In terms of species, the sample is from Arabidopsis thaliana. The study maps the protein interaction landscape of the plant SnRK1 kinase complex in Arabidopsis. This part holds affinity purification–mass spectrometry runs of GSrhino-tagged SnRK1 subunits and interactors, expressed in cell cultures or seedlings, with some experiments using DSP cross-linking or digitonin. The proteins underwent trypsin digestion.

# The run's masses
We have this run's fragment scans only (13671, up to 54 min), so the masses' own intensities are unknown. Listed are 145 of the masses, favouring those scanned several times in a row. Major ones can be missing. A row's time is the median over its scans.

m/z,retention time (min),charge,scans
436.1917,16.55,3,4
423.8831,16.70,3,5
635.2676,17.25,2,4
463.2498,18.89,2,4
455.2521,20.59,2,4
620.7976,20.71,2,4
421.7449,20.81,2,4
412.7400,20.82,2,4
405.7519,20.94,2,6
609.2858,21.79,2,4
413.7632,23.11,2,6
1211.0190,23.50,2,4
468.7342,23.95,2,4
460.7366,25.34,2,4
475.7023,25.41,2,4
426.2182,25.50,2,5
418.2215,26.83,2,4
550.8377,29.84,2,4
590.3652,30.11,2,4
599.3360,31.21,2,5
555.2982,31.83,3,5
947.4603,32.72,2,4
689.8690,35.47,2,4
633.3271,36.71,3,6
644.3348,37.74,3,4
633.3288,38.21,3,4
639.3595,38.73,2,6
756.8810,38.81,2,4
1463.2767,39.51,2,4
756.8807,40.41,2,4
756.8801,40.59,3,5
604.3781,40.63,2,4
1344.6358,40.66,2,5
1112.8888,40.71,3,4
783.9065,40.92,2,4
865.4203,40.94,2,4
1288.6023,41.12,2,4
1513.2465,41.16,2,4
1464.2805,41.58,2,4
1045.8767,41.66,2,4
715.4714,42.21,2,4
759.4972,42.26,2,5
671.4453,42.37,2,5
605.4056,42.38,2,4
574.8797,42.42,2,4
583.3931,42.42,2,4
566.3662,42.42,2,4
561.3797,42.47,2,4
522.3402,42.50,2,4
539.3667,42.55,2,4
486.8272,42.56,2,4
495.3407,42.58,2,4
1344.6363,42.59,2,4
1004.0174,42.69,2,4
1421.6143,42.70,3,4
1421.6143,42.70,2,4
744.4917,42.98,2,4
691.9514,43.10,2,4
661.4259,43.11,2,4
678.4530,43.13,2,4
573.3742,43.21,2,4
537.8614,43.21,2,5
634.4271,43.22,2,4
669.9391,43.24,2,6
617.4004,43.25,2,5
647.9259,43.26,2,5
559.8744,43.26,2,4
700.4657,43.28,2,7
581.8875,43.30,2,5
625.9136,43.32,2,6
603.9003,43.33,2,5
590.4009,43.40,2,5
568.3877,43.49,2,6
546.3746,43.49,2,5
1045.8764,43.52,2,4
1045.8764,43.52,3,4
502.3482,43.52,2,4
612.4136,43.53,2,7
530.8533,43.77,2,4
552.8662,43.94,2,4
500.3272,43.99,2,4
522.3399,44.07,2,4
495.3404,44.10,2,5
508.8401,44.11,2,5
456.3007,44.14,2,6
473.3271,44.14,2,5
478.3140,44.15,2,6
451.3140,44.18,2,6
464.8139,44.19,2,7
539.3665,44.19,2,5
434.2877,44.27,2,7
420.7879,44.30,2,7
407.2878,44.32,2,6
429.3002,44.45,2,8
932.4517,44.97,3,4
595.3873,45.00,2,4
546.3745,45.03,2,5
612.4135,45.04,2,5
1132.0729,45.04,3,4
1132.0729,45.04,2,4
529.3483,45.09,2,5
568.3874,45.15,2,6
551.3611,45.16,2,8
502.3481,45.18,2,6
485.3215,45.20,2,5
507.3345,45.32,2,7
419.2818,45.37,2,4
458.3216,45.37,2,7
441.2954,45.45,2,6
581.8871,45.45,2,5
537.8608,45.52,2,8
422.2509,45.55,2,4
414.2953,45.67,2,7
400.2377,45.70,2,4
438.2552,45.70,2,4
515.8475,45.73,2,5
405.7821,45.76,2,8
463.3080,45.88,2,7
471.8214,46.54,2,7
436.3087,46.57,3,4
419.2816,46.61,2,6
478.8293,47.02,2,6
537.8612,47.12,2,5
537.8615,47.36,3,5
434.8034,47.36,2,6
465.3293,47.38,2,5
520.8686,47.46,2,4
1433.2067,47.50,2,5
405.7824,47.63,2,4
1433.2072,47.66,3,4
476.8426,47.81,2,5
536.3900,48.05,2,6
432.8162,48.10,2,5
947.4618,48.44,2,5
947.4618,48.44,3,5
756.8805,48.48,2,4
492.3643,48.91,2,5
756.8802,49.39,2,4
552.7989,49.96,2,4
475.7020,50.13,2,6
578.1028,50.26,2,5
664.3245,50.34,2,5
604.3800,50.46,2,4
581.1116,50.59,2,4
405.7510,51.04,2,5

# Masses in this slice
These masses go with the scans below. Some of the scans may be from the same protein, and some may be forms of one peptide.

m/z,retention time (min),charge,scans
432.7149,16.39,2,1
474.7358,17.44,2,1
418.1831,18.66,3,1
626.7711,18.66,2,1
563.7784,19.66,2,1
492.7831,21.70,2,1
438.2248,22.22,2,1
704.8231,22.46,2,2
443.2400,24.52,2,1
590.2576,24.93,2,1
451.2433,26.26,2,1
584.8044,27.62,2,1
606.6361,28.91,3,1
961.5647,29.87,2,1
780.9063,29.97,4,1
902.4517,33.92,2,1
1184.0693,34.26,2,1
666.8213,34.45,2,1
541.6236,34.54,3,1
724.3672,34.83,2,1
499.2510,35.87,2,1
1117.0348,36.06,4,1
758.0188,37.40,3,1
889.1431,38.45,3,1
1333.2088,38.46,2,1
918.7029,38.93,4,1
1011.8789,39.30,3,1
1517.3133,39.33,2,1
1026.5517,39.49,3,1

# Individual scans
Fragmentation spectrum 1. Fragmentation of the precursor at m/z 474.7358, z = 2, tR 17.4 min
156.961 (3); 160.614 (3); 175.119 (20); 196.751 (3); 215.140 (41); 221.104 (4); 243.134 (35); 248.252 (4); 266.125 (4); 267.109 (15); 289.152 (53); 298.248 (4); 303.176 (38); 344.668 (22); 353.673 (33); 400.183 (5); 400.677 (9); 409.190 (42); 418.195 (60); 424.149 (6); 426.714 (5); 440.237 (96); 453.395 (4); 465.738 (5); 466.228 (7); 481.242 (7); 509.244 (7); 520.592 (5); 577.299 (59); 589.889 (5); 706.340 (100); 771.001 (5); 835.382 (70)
Candidates, best first:
  IEEHHQR (very strong)
Fragment annotation:
y1: 175.119
a2: 215.140
b2: 243.134
int(HQ): 266.125
int(EH): 267.109
y4++: 289.152
y2: 303.176
y5-H2O++: 344.668
y5++: 353.673
y6-H2O++: 409.190
y6++: 418.195
y3: 440.237
p-NH3++: 466.228
y4: 577.299
y5: 706.340
y6: 835.382

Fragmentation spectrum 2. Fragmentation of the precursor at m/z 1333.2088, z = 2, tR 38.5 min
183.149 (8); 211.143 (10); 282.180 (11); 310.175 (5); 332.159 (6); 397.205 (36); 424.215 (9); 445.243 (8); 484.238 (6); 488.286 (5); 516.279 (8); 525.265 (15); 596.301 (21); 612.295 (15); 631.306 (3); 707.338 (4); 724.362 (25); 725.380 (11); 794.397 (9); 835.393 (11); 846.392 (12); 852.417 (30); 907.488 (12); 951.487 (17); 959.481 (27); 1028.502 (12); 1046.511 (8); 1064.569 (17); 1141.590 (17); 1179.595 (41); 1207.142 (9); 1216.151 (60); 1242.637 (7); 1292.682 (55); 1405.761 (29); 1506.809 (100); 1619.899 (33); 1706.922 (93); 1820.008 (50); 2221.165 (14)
Candidates, best first:
  AYPLADSQLSITILDLVQQATNYK (very strong)
Fragment annotation:
int(PL-CO): 183.149
int(PL): 211.143
int(PLA): 282.180
y2: 310.175
b3: 332.159
int(PLAD): 397.205
y3: 424.215
b4: 445.243
int(PLADS): 484.238
a5: 488.286
b5: 516.279
y4: 525.265
y5: 596.301
int(PLADSQ): 612.295
b6: 631.306
y6-NH3: 707.338
y6: 724.362
y7-NH3: 835.393
b8: 846.392
y7: 852.417
y8: 951.487
b9: 959.481
b10-H2O: 1028.502
b10: 1046.511
y9: 1064.569
b11-H2O: 1141.590
y10: 1179.595
y22-H2O++: 1207.142
y22++: 1216.151
b12-H2O: 1242.637
y11: 1292.682
y12: 1405.761
y13: 1506.809
y14: 1619.899
y15: 1706.922
y16: 1820.008
y20: 2221.165

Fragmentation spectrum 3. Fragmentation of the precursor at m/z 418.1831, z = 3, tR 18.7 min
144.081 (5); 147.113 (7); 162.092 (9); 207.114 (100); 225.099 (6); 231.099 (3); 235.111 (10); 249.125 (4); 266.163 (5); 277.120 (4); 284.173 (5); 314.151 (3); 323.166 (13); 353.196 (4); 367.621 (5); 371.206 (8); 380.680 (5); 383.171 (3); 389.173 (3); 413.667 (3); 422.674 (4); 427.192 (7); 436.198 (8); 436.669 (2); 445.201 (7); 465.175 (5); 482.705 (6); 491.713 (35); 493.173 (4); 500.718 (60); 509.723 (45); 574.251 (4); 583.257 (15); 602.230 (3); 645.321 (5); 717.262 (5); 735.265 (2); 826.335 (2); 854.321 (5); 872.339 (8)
Candidates, best first:
  SFEEDHHSHK (very strong)
Fragment annotation:
y1: 147.113
a2: 207.114
int(HS): 225.099
b2: 235.111
int(FE-CO): 249.125
y2-H2O: 266.163
int(FE): 277.120
y2: 284.173
y5++: 323.166
y3-H2O: 353.196
y3: 371.206
y6++: 380.680
y9+++: 389.173
y7-H2O++: 436.198
y7++: 445.201
y8-H2O++: 500.718
y8++: 509.723
y9-H2O++: 574.251
y9++: 583.257
y5: 645.321

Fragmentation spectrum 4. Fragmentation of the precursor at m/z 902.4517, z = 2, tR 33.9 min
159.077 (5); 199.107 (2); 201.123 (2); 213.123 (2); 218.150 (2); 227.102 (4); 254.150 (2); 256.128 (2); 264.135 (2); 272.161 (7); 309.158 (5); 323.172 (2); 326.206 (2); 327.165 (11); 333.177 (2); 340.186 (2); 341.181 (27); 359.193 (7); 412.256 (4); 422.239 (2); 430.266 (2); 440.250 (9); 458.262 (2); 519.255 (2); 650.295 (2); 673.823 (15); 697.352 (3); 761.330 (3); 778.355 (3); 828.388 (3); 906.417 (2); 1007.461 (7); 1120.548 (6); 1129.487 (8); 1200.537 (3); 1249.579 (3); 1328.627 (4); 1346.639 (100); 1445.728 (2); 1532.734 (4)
Candidates, best first:
  SALSVPELTQQMWDAK (very strong)
Fragment annotation:
b2: 159.077
int(PE-CO): 199.107
y2-NH3: 201.123
y2: 218.150
int(PE): 227.102
b3-H2O: 254.150
b3: 272.161
y3: 333.177
int(PEL): 340.186
b4-H2O: 341.181
b4: 359.193
a5: 430.266
b5-H2O: 440.250
b5: 458.262
y4: 519.255
y5: 650.295
y11++: 673.823
int(PELTQQ): 697.352
y6-NH3: 761.330
y6: 778.355
y7: 906.417
y8: 1007.461
y9: 1120.548
y10: 1249.579
y11-H2O: 1328.627
y11: 1346.639
y13: 1532.734

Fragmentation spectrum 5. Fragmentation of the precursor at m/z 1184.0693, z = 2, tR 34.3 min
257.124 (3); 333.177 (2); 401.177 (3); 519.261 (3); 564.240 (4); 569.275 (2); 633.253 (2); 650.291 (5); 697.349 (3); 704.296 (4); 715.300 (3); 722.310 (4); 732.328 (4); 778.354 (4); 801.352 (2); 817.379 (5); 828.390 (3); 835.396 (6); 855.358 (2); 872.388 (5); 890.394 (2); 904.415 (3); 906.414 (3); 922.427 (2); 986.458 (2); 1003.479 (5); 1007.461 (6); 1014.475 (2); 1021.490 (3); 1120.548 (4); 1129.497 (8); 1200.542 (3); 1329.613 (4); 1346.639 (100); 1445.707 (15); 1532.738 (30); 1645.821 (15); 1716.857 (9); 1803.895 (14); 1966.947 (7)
Against scan 4, this peptide measures about 563.24 Da heavier. The peaks in common include scan 4's y4, y5, y6, y7, y8, y9, y11 and y13. Shifted by that mass: scan 4's b2 to 722.310 (b7 here), b3 to 835.396 (b8 here), b4 to 922.427 (b9 here), b5 to 1021.490 (b10 here).
Candidates, best first:
  GSQQYSALSVPELTQQMWDAK (very strong)
Fragment annotation:
int(QQ): 257.124
y3: 333.177
b4: 401.177
y4: 519.261
b5: 564.240
y5: 650.291
int(PELTQQ): 697.349
b7-H2O: 704.296
b7: 722.310
y6: 778.354
b8-H2O: 817.379
b8: 835.396
b9-H2O: 904.415
y7: 906.414
b9: 922.427
b10-H2O: 1003.479
y8: 1007.461
b10: 1021.490
y9: 1120.548
y11-NH3: 1329.613
y11: 1346.639
y12: 1445.707
y13: 1532.738
y14: 1645.821
y15: 1716.857
y16: 1803.895
y17: 1966.947

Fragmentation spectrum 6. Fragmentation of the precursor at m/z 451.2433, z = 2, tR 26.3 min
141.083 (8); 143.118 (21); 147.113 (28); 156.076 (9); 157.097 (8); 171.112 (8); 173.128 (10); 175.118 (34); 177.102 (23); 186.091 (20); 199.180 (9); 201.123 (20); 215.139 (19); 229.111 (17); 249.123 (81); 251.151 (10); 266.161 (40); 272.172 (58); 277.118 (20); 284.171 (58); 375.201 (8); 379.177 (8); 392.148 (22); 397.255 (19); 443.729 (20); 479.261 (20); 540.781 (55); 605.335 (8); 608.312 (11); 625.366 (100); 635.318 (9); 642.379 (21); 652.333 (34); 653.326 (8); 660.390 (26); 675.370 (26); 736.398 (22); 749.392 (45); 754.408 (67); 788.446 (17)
Candidates, best first:
  FEDLLHK (very strong)
Fragment annotation:
y1: 147.113
a2: 249.123
y2-H2O: 266.161
b2: 277.118
y2: 284.171
b3: 392.148
y3: 397.255
int(DLLH): 479.261
y5: 625.366
y6-H2O: 736.398
y6: 754.408

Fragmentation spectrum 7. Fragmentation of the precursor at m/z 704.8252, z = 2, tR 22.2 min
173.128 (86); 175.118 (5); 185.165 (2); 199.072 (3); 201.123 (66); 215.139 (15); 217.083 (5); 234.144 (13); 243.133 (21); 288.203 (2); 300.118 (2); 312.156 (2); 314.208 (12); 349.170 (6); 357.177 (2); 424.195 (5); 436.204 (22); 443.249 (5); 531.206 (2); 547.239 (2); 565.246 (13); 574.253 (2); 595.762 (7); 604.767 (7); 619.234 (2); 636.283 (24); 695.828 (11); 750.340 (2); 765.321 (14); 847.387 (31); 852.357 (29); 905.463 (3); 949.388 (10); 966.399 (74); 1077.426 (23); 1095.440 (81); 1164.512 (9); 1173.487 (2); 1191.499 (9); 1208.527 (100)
Candidates, best first:
  TVIENSEAESDSK (very strong)
Fragment annotation:
a2: 173.128
int(SE-H2O): 199.072
b2: 201.123
int(IE-CO): 215.139
int(SE): 217.083
y2: 234.144
int(IE): 243.133
b3: 314.208
y3: 349.170
int(IEN): 357.177
y4: 436.204
b4: 443.249
y5-H2O: 547.239
y5: 565.246
y11-H2O++: 595.762
y11++: 604.767
y6: 636.283
y7: 765.321
y8: 852.357
y9: 966.399
y10-H2O: 1077.426
y10: 1095.440
y11-NH3: 1191.499
y11: 1208.527

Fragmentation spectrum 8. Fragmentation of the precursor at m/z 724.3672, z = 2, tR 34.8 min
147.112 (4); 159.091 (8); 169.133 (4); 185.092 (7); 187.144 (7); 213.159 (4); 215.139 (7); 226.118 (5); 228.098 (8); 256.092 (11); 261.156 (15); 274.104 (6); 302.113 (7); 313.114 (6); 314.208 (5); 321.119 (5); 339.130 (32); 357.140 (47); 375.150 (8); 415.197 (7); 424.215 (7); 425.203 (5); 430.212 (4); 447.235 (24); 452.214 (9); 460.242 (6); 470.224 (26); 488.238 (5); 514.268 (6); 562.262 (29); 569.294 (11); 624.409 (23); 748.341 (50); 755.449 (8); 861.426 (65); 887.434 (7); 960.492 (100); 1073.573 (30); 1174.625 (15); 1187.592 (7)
Candidates, best first:
  DGTTIVLWDWNK (very strong)
Fragment annotation:
y1: 147.112
imm(W): 159.091
int(TI-CO): 187.144
int(IV): 213.159
int(TI): 215.139
b3-H2O: 256.092
y2: 261.156
b3: 274.104
int(WD): 302.113
int(TIV): 314.208
b4-H2O: 357.140
b4: 375.150
int(LWD): 415.197
y3-NH3: 430.212
y3: 447.235
a5: 460.242
b5-H2O: 470.224
b5: 488.238
int(VLWD): 514.268
y4: 562.262
b6-H2O: 569.294
y5: 748.341
y6: 861.426
y7: 960.492
y8: 1073.573
y9: 1174.625

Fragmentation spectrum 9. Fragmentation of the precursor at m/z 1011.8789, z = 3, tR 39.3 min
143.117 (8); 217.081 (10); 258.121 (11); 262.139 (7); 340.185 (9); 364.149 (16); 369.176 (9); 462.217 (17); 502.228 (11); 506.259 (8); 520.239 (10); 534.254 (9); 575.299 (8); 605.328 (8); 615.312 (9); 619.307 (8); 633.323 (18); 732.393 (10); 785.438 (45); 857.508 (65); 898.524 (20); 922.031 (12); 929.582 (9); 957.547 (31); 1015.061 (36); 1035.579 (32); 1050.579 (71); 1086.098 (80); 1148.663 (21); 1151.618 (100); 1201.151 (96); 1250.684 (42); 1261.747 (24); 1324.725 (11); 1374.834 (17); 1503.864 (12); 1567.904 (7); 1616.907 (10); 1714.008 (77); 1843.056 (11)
Candidates, best first:
  GISEFVVMAADAEPLEILLHLPLLAEDK (very strong)
Fragment annotation:
a2: 143.117
int(SE): 217.081
y2: 262.139
int(EPL): 340.185
int(SEF): 364.149
b4-H2O: 369.176
y4: 462.217
a5: 506.259
b5: 534.254
y5: 575.299
a6: 605.328
b6-H2O: 615.312
b6: 633.323
b7: 732.393
y7: 785.438
y15++: 857.508
y8: 898.524
y16++: 922.031
y17++: 957.547
y18++: 1015.061
y9: 1035.579
y19++: 1050.579
y20++: 1086.098
y10: 1148.663
y21++: 1151.618
y22++: 1201.151
y23++: 1250.684
y11: 1261.747
y12: 1374.834
y13: 1503.864
y15: 1714.008
y16: 1843.056

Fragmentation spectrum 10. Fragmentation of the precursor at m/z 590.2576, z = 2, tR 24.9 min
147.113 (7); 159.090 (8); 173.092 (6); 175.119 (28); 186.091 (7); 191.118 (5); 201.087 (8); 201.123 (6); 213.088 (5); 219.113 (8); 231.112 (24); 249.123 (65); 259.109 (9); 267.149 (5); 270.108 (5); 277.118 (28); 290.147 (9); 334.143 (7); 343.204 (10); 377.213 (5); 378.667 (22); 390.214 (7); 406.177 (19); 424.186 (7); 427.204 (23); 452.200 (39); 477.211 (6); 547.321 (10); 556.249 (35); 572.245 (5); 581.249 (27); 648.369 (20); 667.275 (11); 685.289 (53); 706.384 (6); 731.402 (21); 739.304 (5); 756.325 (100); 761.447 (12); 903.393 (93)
Candidates, best first:
  EFFAEEHDR (very strong)
Fragment annotation:
int(AE-CO): 173.092
y1: 175.119
int(FA-CO): 191.118
int(AE): 201.087
int(FA): 219.113
a2: 249.123
b2-H2O: 259.109
b2: 277.118
y2: 290.147
y5-H2O++: 334.143
y6++: 378.667
b3-H2O: 406.177
b3: 424.186
y3: 427.204
y7++: 452.200
b4-H2O: 477.211
y4: 556.249
p-H2O++: 581.249
y5-H2O: 667.275
y5: 685.289
y6-NH3: 739.304
y6: 756.325
y7: 903.393

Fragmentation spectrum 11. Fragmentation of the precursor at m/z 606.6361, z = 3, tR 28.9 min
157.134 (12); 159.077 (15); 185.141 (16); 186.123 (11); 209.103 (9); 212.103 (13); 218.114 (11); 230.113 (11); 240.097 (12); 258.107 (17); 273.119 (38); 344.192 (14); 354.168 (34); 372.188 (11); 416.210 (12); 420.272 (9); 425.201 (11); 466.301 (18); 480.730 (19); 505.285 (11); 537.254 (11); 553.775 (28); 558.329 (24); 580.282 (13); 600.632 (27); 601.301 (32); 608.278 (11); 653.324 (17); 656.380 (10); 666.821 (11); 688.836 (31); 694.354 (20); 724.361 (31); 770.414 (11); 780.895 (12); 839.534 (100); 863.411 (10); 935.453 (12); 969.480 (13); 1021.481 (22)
Candidates, best first:
  QELAAAQHEIQMLHAQ (strong)
Fragment annotation:
int(HA): 209.103
y2: 218.114
a2: 230.113
b2-H2O: 240.097
b2: 258.107
b3-NH3: 354.168
b8-H2O++: 416.210
b4-NH3: 425.201
b9-H2O++: 480.730
y9++: 553.775
p-H2O+++: 600.632
b11-H2O++: 601.301
y11++: 653.324
b12-H2O++: 666.821
y12++: 688.836
b7-H2O: 694.354
y13++: 724.361
y14++: 780.895
y8: 969.480

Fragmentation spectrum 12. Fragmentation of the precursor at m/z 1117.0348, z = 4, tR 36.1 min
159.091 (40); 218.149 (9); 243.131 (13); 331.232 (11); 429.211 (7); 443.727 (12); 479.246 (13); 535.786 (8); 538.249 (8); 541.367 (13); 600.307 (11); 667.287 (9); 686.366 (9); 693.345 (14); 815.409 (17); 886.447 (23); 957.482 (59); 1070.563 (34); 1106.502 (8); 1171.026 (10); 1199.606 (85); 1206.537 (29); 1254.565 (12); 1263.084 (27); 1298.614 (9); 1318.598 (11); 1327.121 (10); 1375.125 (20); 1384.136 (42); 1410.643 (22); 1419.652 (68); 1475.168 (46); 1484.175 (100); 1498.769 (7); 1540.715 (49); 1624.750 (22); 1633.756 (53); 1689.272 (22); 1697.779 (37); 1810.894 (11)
Candidates, best first: unknown

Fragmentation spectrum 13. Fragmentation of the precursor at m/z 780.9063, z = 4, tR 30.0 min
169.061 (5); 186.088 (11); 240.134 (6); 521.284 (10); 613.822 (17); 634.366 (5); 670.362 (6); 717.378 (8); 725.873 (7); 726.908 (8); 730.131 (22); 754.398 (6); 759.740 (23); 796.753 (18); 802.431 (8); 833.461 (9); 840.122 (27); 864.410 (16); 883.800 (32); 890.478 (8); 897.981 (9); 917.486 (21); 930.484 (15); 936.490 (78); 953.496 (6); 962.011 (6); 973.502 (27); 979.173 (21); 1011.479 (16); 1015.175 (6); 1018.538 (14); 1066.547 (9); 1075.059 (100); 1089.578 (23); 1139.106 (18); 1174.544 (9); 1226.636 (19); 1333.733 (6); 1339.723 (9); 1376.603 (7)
Candidates, best first:
  ANQGTMLQKPEQENVLLHAQQQIAFQR (very strong)
Fragment annotation:
b2-NH3: 169.061
b2: 186.088
y4: 521.284
y10++: 613.822
y5: 634.366
y11++: 670.362
y12++: 726.908
y19+++: 759.740
y20+++: 802.431
y14++: 833.461
y21+++: 840.122
y22+++: 883.800
y7: 890.478
y15++: 897.981
y23+++: 917.486
y24+++: 936.490
y16-NH3++: 953.496
y16++: 962.011
y25+++: 979.173
y8: 1018.538
y18-NH3++: 1066.547
y18++: 1075.059
y9: 1089.578
y19++: 1139.106
y10: 1226.636
y11: 1339.723
Probably mixed in: VSSDYFSQEEMLK, 2+, precursor 781.86. Ions: y7 864.410, y8 1011.479, y9 1174.544, y11 1376.603

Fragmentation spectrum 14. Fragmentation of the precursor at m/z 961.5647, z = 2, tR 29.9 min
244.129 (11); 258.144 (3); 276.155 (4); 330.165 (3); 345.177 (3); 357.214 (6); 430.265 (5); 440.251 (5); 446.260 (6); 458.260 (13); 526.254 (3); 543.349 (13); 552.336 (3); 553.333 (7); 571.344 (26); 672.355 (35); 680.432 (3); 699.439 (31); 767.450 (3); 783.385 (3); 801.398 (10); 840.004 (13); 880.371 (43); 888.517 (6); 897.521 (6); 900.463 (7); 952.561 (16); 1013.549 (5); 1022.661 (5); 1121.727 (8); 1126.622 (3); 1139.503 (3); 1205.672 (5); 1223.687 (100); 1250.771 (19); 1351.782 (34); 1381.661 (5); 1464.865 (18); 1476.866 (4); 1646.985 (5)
Candidates, best first:
  KDTIIKPLLVEPEGLEK (very strong)
Fragment annotation:
b2: 244.129
y2-H2O: 258.144
y2: 276.155
int(DTI): 330.165
b3: 345.177
a4: 430.265
b4-H2O: 440.251
y4: 446.260
b4: 458.260
int(PEGLE): 526.254
a5: 543.349
int(PLLVE): 552.336
b5-H2O: 553.333
b5: 571.344
y6: 672.355
b6: 699.439
b14++: 767.450
y7-H2O: 783.385
y7: 801.398
y15++: 840.004
b16++: 888.517
y16++: 897.521
y8: 900.463
p-H2O++: 952.561
y9: 1013.549
b9: 1022.661
b10: 1121.727
y11-H2O: 1205.672
y11: 1223.687
b11: 1250.771
y12: 1351.782
y13: 1464.865
b13: 1476.866
b15: 1646.985

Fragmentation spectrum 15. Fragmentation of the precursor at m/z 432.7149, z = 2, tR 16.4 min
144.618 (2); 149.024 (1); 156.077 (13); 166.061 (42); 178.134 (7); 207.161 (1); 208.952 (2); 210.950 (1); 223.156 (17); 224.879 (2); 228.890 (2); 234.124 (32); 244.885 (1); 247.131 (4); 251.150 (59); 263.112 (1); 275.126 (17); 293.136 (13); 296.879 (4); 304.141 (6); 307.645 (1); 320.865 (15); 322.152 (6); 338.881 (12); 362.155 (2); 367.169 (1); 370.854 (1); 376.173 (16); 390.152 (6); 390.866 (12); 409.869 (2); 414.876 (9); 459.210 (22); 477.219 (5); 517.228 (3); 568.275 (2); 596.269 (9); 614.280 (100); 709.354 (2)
Candidates, best first:
  IHPSHHH (very strong)
Fragment annotation:
y1: 156.077
a2: 223.156
b2: 251.150
y2-H2O: 275.126
y2: 293.136
int(HPS-H2O): 304.141
y5++: 307.645
int(HPS): 322.152
int(SHH): 362.155
y6-H2O++: 367.169
y6++: 376.173
int(HPSH): 459.210
y4: 517.228
y5-H2O: 596.269
y5: 614.280
b6: 709.354

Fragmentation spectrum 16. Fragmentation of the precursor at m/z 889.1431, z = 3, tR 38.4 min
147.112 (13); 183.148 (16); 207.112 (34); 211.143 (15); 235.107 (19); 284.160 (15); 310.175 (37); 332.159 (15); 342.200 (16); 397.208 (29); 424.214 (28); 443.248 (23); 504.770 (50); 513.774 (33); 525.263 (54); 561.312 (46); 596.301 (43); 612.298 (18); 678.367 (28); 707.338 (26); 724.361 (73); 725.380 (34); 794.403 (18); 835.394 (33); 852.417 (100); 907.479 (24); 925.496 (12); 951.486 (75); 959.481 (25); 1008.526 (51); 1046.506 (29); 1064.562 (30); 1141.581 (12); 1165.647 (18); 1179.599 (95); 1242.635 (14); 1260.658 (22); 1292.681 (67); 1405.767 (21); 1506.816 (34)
The same neutral mass as scan 2, at another charge and at about the same time. The peaks in common include that scan's y6, y7, y8, y9, y10, y11, y12 and y13.
Candidates, best first:
  AYPLADSQLSITILDLVQQATNYK (very strong)
Fragment annotation:
y1: 147.112
int(PL-CO): 183.148
a2: 207.112
int(PL): 211.143
b2: 235.107
y2: 310.175
b3: 332.159
int(ILD): 342.200
int(PLAD): 397.208
y3: 424.214
int(TILD): 443.248
y4: 525.263
y5: 596.301
int(PLADSQ): 612.298
y6-NH3: 707.338
y6: 724.361
y7-NH3: 835.394
y7: 852.417
y8: 951.486
b9: 959.481
b10: 1046.506
y9: 1064.562
b11-H2O: 1141.581
y10: 1179.599
b12-H2O: 1242.635
b12: 1260.658
y11: 1292.681
y12: 1405.767
y13: 1506.816

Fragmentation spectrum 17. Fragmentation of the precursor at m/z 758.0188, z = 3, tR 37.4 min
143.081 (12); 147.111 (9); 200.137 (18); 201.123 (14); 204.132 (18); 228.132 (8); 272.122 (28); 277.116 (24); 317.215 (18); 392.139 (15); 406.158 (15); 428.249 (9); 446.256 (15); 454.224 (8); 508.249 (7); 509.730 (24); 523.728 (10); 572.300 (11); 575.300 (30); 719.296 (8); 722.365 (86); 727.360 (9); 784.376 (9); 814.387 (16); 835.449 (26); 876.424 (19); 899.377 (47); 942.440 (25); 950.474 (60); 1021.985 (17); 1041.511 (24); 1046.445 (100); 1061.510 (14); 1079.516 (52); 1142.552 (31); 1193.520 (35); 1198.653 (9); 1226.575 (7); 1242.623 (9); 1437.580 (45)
Candidates, best first:
  IQEHFEDFFEDLFEELGK (very strong)
Fragment annotation:
y1: 147.111
y2: 204.132
int(FE): 277.116
y3: 317.215
int(FED): 392.139
int(FEE): 406.158
y4-H2O: 428.249
y4: 446.256
b4: 508.249
b8++: 523.728
y5: 575.300
b11++: 719.296
y6: 722.365
y7: 835.449
b7: 899.377
y8: 950.474
b8: 1046.445
y9-H2O: 1061.510
y9: 1079.516
b9: 1193.520
y10: 1226.575
b11: 1437.580

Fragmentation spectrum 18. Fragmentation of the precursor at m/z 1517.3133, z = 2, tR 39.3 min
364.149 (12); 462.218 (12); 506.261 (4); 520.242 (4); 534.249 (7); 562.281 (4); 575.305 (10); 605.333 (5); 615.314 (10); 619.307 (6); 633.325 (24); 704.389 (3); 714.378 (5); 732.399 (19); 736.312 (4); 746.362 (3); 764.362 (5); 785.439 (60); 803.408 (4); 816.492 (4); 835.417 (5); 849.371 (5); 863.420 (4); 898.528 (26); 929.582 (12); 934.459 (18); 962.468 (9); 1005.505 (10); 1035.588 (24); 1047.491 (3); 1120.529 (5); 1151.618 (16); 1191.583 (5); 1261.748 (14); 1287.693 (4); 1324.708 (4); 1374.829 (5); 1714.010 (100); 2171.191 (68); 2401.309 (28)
The same neutral mass as scan 9, at another charge and at about the same time. The peaks in common include scan 9's y5, y7, y8, y9, y11, y12, y15 and y21++.
Candidates, best first:
  GISEFVVMAADAEPLEILLHLPLLAEDK (very strong)
Fragment annotation:
int(SEF): 364.149
y4: 462.218
a5: 506.261
b5: 534.249
y5: 575.305
b6-H2O: 615.314
b6: 633.325
b7-H2O: 714.378
b7: 732.399
y7: 785.439
b8: 863.420
y8: 898.528
b9: 934.459
b10: 1005.505
y9: 1035.588
b11: 1120.529
y21++: 1151.618
b12: 1191.583
y11: 1261.748
y12: 1374.829
y15: 1714.010
y20: 2171.191
y22: 2401.309

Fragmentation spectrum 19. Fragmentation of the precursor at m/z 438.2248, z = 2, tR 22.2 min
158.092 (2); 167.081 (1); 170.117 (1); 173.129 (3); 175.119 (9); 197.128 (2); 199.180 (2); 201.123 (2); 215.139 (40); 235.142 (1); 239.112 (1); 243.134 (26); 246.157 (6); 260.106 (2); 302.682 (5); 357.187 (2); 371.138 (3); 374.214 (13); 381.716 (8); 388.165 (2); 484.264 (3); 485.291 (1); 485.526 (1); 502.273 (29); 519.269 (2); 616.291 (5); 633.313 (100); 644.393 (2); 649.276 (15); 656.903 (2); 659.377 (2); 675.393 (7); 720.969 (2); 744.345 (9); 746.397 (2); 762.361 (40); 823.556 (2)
Candidates, best first:
  LEMQQAR (very strong)
Fragment annotation:
y1-NH3: 158.092
y1: 175.119
a2: 215.139
b2: 243.134
y2: 246.157
int(MQ): 260.106
y3-NH3: 357.187
y3: 374.214
int(MQQ): 388.165
y4-H2O: 484.264
y4: 502.273
y5-NH3: 616.291
y5: 633.313
y6-H2O: 744.345
y6: 762.361

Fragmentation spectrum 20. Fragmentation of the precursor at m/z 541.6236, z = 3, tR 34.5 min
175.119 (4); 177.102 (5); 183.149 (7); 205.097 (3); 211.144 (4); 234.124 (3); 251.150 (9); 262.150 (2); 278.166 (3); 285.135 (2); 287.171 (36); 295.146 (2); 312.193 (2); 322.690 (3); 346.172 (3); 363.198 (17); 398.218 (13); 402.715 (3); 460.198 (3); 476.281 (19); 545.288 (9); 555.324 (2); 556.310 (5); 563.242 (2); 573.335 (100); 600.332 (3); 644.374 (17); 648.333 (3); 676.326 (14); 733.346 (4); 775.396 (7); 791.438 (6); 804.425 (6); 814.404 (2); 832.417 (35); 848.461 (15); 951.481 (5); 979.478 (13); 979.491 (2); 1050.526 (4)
Candidates, best first:
  LHFFMVGFAPLTSR (very strong)
Fragment annotation:
y1: 175.119
int(GF-CO): 177.102
int(PL-CO): 183.149
int(GF): 205.097
int(PL): 211.144
b2: 251.150
y2: 262.150
y5-H2O++: 278.166
int(HF): 285.135
y5++: 287.171
int(FF): 295.146
int(PLT): 312.193
y6++: 322.690
y3-NH3: 346.172
y3: 363.198
b3: 398.218
y4: 476.281
b4: 545.288
y5-H2O: 555.324
y5-NH3: 556.310
int(HFFM): 563.242
y5: 573.335
y6: 644.374
a5: 648.333
b5: 676.326
b6: 775.396
y7: 791.438
a7: 804.425
b7-H2O: 814.404
b7: 832.417
y8: 848.461
b8: 979.491
b9: 1050.526

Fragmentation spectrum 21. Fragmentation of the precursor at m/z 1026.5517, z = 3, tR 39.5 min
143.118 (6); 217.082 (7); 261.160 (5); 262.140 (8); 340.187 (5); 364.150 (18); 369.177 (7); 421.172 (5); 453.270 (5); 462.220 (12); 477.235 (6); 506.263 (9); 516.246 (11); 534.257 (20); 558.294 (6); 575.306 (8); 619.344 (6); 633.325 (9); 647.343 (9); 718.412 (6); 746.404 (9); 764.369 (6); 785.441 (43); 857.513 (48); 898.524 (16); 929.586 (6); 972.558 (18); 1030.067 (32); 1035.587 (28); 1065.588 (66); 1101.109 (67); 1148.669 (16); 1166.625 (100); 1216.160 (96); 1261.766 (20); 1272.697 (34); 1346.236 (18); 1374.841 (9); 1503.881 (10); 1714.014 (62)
Candidates, best first:
  GISEFIVMAADTEPLEILLHLPLLAEDK (very strong)
Fragment annotation:
a2: 143.118
int(SE): 217.082
int(FI): 261.160
y2: 262.140
int(EPL): 340.187
int(SEF): 364.150
b4-H2O: 369.177
int(PLEI): 453.270
y4: 462.220
int(ISEF): 477.235
a5: 506.263
b5-H2O: 516.246
b5: 534.257
y5: 575.306
a6: 619.344
b6: 647.343
a7: 718.412
b7: 746.404
y7: 785.441
y15++: 857.513
y8: 898.524
y17++: 972.558
y18++: 1030.067
y9: 1035.587
y19++: 1065.588
y20++: 1101.109
y10: 1148.669
y21++: 1166.625
y22++: 1216.160
y11: 1261.766
y23++: 1272.697
y24++: 1346.236
y12: 1374.841
y13: 1503.881
y15: 1714.014

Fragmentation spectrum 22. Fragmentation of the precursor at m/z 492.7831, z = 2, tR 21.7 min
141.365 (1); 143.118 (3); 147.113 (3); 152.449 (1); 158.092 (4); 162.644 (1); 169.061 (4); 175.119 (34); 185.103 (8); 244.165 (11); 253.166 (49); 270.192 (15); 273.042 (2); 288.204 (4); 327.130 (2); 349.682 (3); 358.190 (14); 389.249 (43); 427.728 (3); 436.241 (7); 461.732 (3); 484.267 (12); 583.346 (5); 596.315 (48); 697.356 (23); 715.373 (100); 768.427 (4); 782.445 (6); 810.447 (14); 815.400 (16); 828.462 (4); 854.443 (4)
Candidates, best first:
  IRPNDTIR (very strong)
Fragment annotation:
y1-NH3: 158.092
y1: 175.119
b2-NH3: 253.166
b2: 270.192
y2: 288.204
int(PND): 327.130
y6++: 358.190
y3: 389.249
y7-NH3++: 427.728
y7++: 436.241
p-NH3++: 484.267
b5: 596.315
b6: 697.356
y6: 715.373
b7: 810.447
y7-NH3: 854.443

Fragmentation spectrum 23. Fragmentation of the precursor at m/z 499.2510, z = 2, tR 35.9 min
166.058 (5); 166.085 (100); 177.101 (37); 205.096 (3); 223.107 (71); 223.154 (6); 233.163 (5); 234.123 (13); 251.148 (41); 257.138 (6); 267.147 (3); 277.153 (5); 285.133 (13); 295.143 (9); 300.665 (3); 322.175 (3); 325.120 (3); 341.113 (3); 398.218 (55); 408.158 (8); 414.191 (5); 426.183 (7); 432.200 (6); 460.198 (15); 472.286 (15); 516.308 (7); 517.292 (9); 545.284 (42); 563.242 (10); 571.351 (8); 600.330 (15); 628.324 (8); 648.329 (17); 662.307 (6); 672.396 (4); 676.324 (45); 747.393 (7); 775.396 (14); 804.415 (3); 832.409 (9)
Relative to scan 20, the neutral mass is about 625.36 Da lighter. Shared peaks include that scan's b2, b3, b4, b5, b6 and b7. Moved by the same mass: that scan's y8 to 223.107 (y2 here).
Candidates, best first:
  LHFFMVGF (very strong)
Fragment annotation:
y1: 166.085
y2-H2O: 205.096
y2: 223.107
a2: 223.154
b2: 251.148
int(HF-CO): 257.138
int(FF-CO): 267.147
int(HF): 285.133
int(FF): 295.143
y3: 322.175
b3: 398.218
int(FFM): 426.183
int(HFF): 432.200
a4: 517.292
b4: 545.284
int(HFFM): 563.242
a5: 648.329
b5: 676.324
a6: 747.393
b6: 775.396
a7: 804.415
b7: 832.409

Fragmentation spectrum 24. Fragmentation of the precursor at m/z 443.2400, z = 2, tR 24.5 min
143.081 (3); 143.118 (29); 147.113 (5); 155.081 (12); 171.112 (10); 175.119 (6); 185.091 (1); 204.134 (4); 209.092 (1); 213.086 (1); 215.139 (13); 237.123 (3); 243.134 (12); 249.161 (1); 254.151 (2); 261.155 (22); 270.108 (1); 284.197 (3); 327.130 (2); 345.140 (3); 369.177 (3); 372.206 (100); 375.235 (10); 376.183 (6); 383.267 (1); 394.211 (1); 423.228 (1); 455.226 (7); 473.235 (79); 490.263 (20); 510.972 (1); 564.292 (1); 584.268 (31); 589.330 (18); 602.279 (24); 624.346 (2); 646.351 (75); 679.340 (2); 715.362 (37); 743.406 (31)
Candidates, best first:
  [Acetyl]-KLEDPNK (moderate)
  [Acetyl]-KLEPDNK (very weak)
The order of two neighbouring residues is in doubt.
Fragment annotation under the best match:
a1: 143.118
y1: 147.113
b1: 171.112
int(DP-CO): 185.091
int(DP): 213.086
int(LE-CO): 215.139
y4++: 237.123
int(LE): 243.134
y2: 261.155
b2: 284.197
int(DPN): 327.130
y4-H2O: 455.226
y4: 473.235
y5-H2O: 584.268
y5: 602.279
y6: 715.362

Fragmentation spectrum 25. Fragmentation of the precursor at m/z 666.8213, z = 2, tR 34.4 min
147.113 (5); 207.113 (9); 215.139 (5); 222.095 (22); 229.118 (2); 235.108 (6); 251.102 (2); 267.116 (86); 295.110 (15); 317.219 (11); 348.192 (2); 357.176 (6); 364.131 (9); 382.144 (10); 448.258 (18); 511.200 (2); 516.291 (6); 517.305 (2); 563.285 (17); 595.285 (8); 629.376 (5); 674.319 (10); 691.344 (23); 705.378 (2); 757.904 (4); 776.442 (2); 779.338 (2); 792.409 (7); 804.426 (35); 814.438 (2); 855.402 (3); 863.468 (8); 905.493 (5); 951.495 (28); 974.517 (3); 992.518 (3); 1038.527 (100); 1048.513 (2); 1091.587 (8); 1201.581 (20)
Candidates, best first:
  MYSFLQDMGLK (very strong)
Fragment annotation:
y1: 147.113
int(SF-CO): 207.113
int(SF): 235.108
int(YS): 251.102
a2: 267.116
b2: 295.110
y3: 317.219
int(SFL): 348.192
int(LQD): 357.176
b3-H2O: 364.131
b3: 382.144
y4: 448.258
b4-H2O: 511.200
y5: 563.285
y6-NH3: 674.319
y6: 691.344
y7: 804.426
y8: 951.495
y9: 1038.527
y10: 1201.581

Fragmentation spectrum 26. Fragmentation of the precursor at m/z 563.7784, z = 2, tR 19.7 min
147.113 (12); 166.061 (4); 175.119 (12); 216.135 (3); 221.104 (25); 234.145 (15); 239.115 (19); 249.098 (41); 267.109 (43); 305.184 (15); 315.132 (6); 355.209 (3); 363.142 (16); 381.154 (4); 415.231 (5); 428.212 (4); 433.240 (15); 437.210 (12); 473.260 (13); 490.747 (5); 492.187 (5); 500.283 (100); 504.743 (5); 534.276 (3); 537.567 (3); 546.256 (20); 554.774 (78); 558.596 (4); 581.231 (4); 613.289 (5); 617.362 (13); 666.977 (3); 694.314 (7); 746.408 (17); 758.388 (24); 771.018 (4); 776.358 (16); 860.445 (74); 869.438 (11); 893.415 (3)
Candidates, best first:
  EHNEAIQASK (very strong)
Fragment annotation:
y1: 147.113
y2-H2O: 216.135
y2: 234.145
a2: 239.115
b2-H2O: 249.098
b2: 267.109
y3: 305.184
int(NEA): 315.132
b3-H2O: 363.142
b3: 381.154
y4-H2O: 415.231
int(NEAI): 428.212
y4: 433.240
y9-NH3++: 490.747
b4-H2O: 492.187
p-H2O++: 554.774
b5: 581.231
y6: 617.362
b6: 694.314
y7: 746.408
y8: 860.445
b8: 893.415

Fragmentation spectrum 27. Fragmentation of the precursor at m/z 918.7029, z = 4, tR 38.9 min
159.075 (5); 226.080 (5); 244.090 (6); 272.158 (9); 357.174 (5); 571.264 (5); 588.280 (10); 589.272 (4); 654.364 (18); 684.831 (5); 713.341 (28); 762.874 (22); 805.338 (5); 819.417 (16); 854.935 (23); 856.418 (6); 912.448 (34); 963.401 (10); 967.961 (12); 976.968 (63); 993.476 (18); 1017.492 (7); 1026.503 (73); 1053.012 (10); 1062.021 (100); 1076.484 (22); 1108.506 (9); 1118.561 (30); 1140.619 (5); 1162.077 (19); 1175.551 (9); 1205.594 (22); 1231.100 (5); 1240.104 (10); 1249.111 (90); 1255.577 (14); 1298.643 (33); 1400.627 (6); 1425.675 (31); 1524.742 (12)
Candidates, best first:
  SAISETMENLVSSSLAVEDALVGLFDHSDHTLQR (very strong)
Fragment annotation:
b2: 159.075
int(EN-H2O): 226.080
int(EN): 244.090
b3: 272.158
int(ENL): 357.174
b6-H2O: 571.264
b6: 589.272
y5: 654.364
y11++: 684.831
y12++: 713.341
y13++: 762.874
y14++: 819.417
y15++: 854.935
y7: 856.418
y16++: 912.448
b9: 963.401
y17-H2O++: 967.961
y17++: 976.968
y8: 993.476
y18-H2O++: 1017.492
y18++: 1026.503
y19-H2O++: 1053.012
y19++: 1062.021
b10: 1076.484
y9: 1108.506
y20++: 1118.561
y21++: 1162.077
b11: 1175.551
y22++: 1205.594
y23-H2O++: 1240.104
y23++: 1249.111
y10: 1255.577
y24++: 1298.643
y12: 1425.675
y13: 1524.742

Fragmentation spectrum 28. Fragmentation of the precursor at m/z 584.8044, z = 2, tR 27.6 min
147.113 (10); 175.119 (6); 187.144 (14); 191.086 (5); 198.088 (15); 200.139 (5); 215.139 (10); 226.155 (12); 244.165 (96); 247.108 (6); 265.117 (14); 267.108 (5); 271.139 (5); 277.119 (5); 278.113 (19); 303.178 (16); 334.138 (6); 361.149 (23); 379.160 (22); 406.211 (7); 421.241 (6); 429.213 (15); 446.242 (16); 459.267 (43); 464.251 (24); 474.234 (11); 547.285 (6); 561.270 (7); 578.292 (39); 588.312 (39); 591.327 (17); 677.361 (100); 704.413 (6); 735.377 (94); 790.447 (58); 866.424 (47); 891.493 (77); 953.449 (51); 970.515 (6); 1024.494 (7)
Candidates, best first:
  NYTLLEPYR (strong)
Fragment annotation:
y1: 175.119
b2: 278.113
b3-H2O: 361.149
b3: 379.160
b4-H2O: 474.234
y5: 677.361
y6: 790.447
y7: 891.493
Probably mixed in: GSASMFEGVGAR, 2+, precursor 584.78. Ions: y3 303.178, y5 459.267, y6 588.312, y7 735.377, y8 866.424, y9 953.449, y10 1024.494

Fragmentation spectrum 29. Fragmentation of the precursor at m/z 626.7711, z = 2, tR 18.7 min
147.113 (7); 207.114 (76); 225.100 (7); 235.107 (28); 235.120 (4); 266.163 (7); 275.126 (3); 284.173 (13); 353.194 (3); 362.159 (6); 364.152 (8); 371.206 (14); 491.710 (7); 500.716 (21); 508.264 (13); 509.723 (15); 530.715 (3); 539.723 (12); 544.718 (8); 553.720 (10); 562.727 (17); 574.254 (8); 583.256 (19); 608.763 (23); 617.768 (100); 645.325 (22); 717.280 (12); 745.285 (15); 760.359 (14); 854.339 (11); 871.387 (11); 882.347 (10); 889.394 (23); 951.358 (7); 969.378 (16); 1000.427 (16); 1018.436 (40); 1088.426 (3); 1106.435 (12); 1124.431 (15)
Same neutral mass as scan 3, in a different charge state and at about the same time. Recurring here: scan 3's b2, y1, y2, y3, y5, y8++ and y9++.
Candidates, best first:
  SFEEDHHSHK (very strong)
Fragment annotation:
y1: 147.113
a2: 207.114
int(HS): 225.100
b2: 235.107
y2-H2O: 266.163
int(HH): 275.126
y2: 284.173
y3-H2O: 353.194
int(HHS): 362.159
b3: 364.152
y3: 371.206
y8-H2O++: 500.716
y4: 508.264
y8++: 509.723
b9-H2O++: 544.718
b9++: 553.720
y9-H2O++: 574.254
y9++: 583.256
p-H2O++: 617.768
y5: 645.325
b6: 745.285
y6: 760.359
y7-H2O: 871.387
b7: 882.347
y7: 889.394
b8-H2O: 951.358
b8: 969.378
y8-H2O: 1000.427
y8: 1018.436
b9-H2O: 1088.426
b9: 1106.435

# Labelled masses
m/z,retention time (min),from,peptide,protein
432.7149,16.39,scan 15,IHPSHHH,FLXL2
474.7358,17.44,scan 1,IEEHHQR,hypothetical protein (A0A7G2E9Y2)
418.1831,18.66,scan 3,SFEEDHHSHK,At2g02160
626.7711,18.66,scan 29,SFEEDHHSHK,At2g02160
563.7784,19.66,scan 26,EHNEAIQASK,hypothetical protein (A0A7G2E9Y2)
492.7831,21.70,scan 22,IRPNDTIR,At2g29580
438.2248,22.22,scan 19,LEMQQAR,FLXL2
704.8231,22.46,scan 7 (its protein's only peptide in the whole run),TVIENSEAESDSK,CCAAT-binding factor domain-containing protein (A0A5S9WZ01) (rests on one peptide)
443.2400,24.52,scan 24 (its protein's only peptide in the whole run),[Acetyl]-KLEDPNK (uncertain),"Uncharacterized protein (Q0WMM6), if the peptide is right (rests on one peptide)"
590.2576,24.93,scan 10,EFFAEEHDR,At2g29580
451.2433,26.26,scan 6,FEDLLHK,GBPL3
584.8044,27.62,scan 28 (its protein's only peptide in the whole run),NYTLLEPYR,hypothetical protein (A0A7G2DS93) (rests on one peptide)
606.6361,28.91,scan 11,QELAAAQHEIQMLHAQ,FLXL2
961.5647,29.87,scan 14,KDTIIKPLLVEPEGLEK,"A2M of Bos taurus, a contaminant"
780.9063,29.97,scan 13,ANQGTMLQKPEQENVLLHAQQQIAFQR,U2AF65A
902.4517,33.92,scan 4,SALSVPELTQQMWDAK,TUBB4 (or a close relative)
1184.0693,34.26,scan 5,GSQQYSALSVPELTQQMWDAK,TUBB4 (or a close relative)
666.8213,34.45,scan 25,MYSFLQDMGLK,"A2M of Bos taurus, a contaminant"
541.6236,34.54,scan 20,LHFFMVGFAPLTSR,TUBB4 (or a close relative)
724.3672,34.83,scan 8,DGTTIVLWDWNK,EULS3
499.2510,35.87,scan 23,LHFFMVGF,TUBB4 (or a close relative)
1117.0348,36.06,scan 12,unlabelled,-
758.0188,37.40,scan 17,IQEHFEDFFEDLFEELGK,U2AF35A
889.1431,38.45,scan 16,AYPLADSQLSITILDLVQQATNYK,Ribosomal protein L7Ae/L30e/S12e/Gadd45 family protein (F4K455)
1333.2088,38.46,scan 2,AYPLADSQLSITILDLVQQATNYK,Ribosomal protein L7Ae/L30e/S12e/Gadd45 family protein (F4K455)
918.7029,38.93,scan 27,SAISETMENLVSSSLAVEDALVGLFDHSDHTLQR,ACC2
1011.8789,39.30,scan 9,GISEFVVMAADAEPLEILLHLPLLAEDK,Ribosomal protein L7Ae/L30e/S12e/Gadd45 family protein (F4K455)
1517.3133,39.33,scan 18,GISEFVVMAADAEPLEILLHLPLLAEDK,Ribosomal protein L7Ae/L30e/S12e/Gadd45 family protein (F4K455)
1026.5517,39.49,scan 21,GISEFIVMAADTEPLEILLHLPLLAEDK,a variant or close relative of Ribosomal protein L7Ae/L30e/S12e/Gadd45 family protein (F4K455)

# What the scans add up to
- Scans 1 and 26: 2 peptides of hypothetical protein (AT9943_LOCUS7035, A0A7G2E9Y2). These scans cover residues 205-214 and 707-713 of its 927 residues.
- Scans 2, 9, 16, 18 and 21: 3 peptides of Ribosomal protein L7Ae/L30e/S12e/Gadd45 family protein (At5g20160, F4K455) or of its close relatives.
- Scans 4, 5, 20 and 23: 4 peptides of Tubulin beta-4 chain (TUBB4, P24636). These scans cover residues 263-297 of its 444 residues. Each could also come from a close relative.
- Scans 10 and 22: 2 peptides of Zinc finger CCCH domain-containing protein 25 (At2g29580, Q9ZW36). These scans cover residues 116-124 and 139-146 of its 483 residues.
- Scans 11, 15 and 19: 3 peptides of Protein FLX-like 2 (FLXL2, Q84TD8). These scans cover residues 7-13, 88-103 and 137-143 of its 359 residues.
- Scans 14 and 25: 2 peptides of Alpha-2-macroglobulin (A2M, Q7SIH1, Bos taurus), a common contaminant. These scans cover residues 668-678 and 897-913 of its 1510 residues.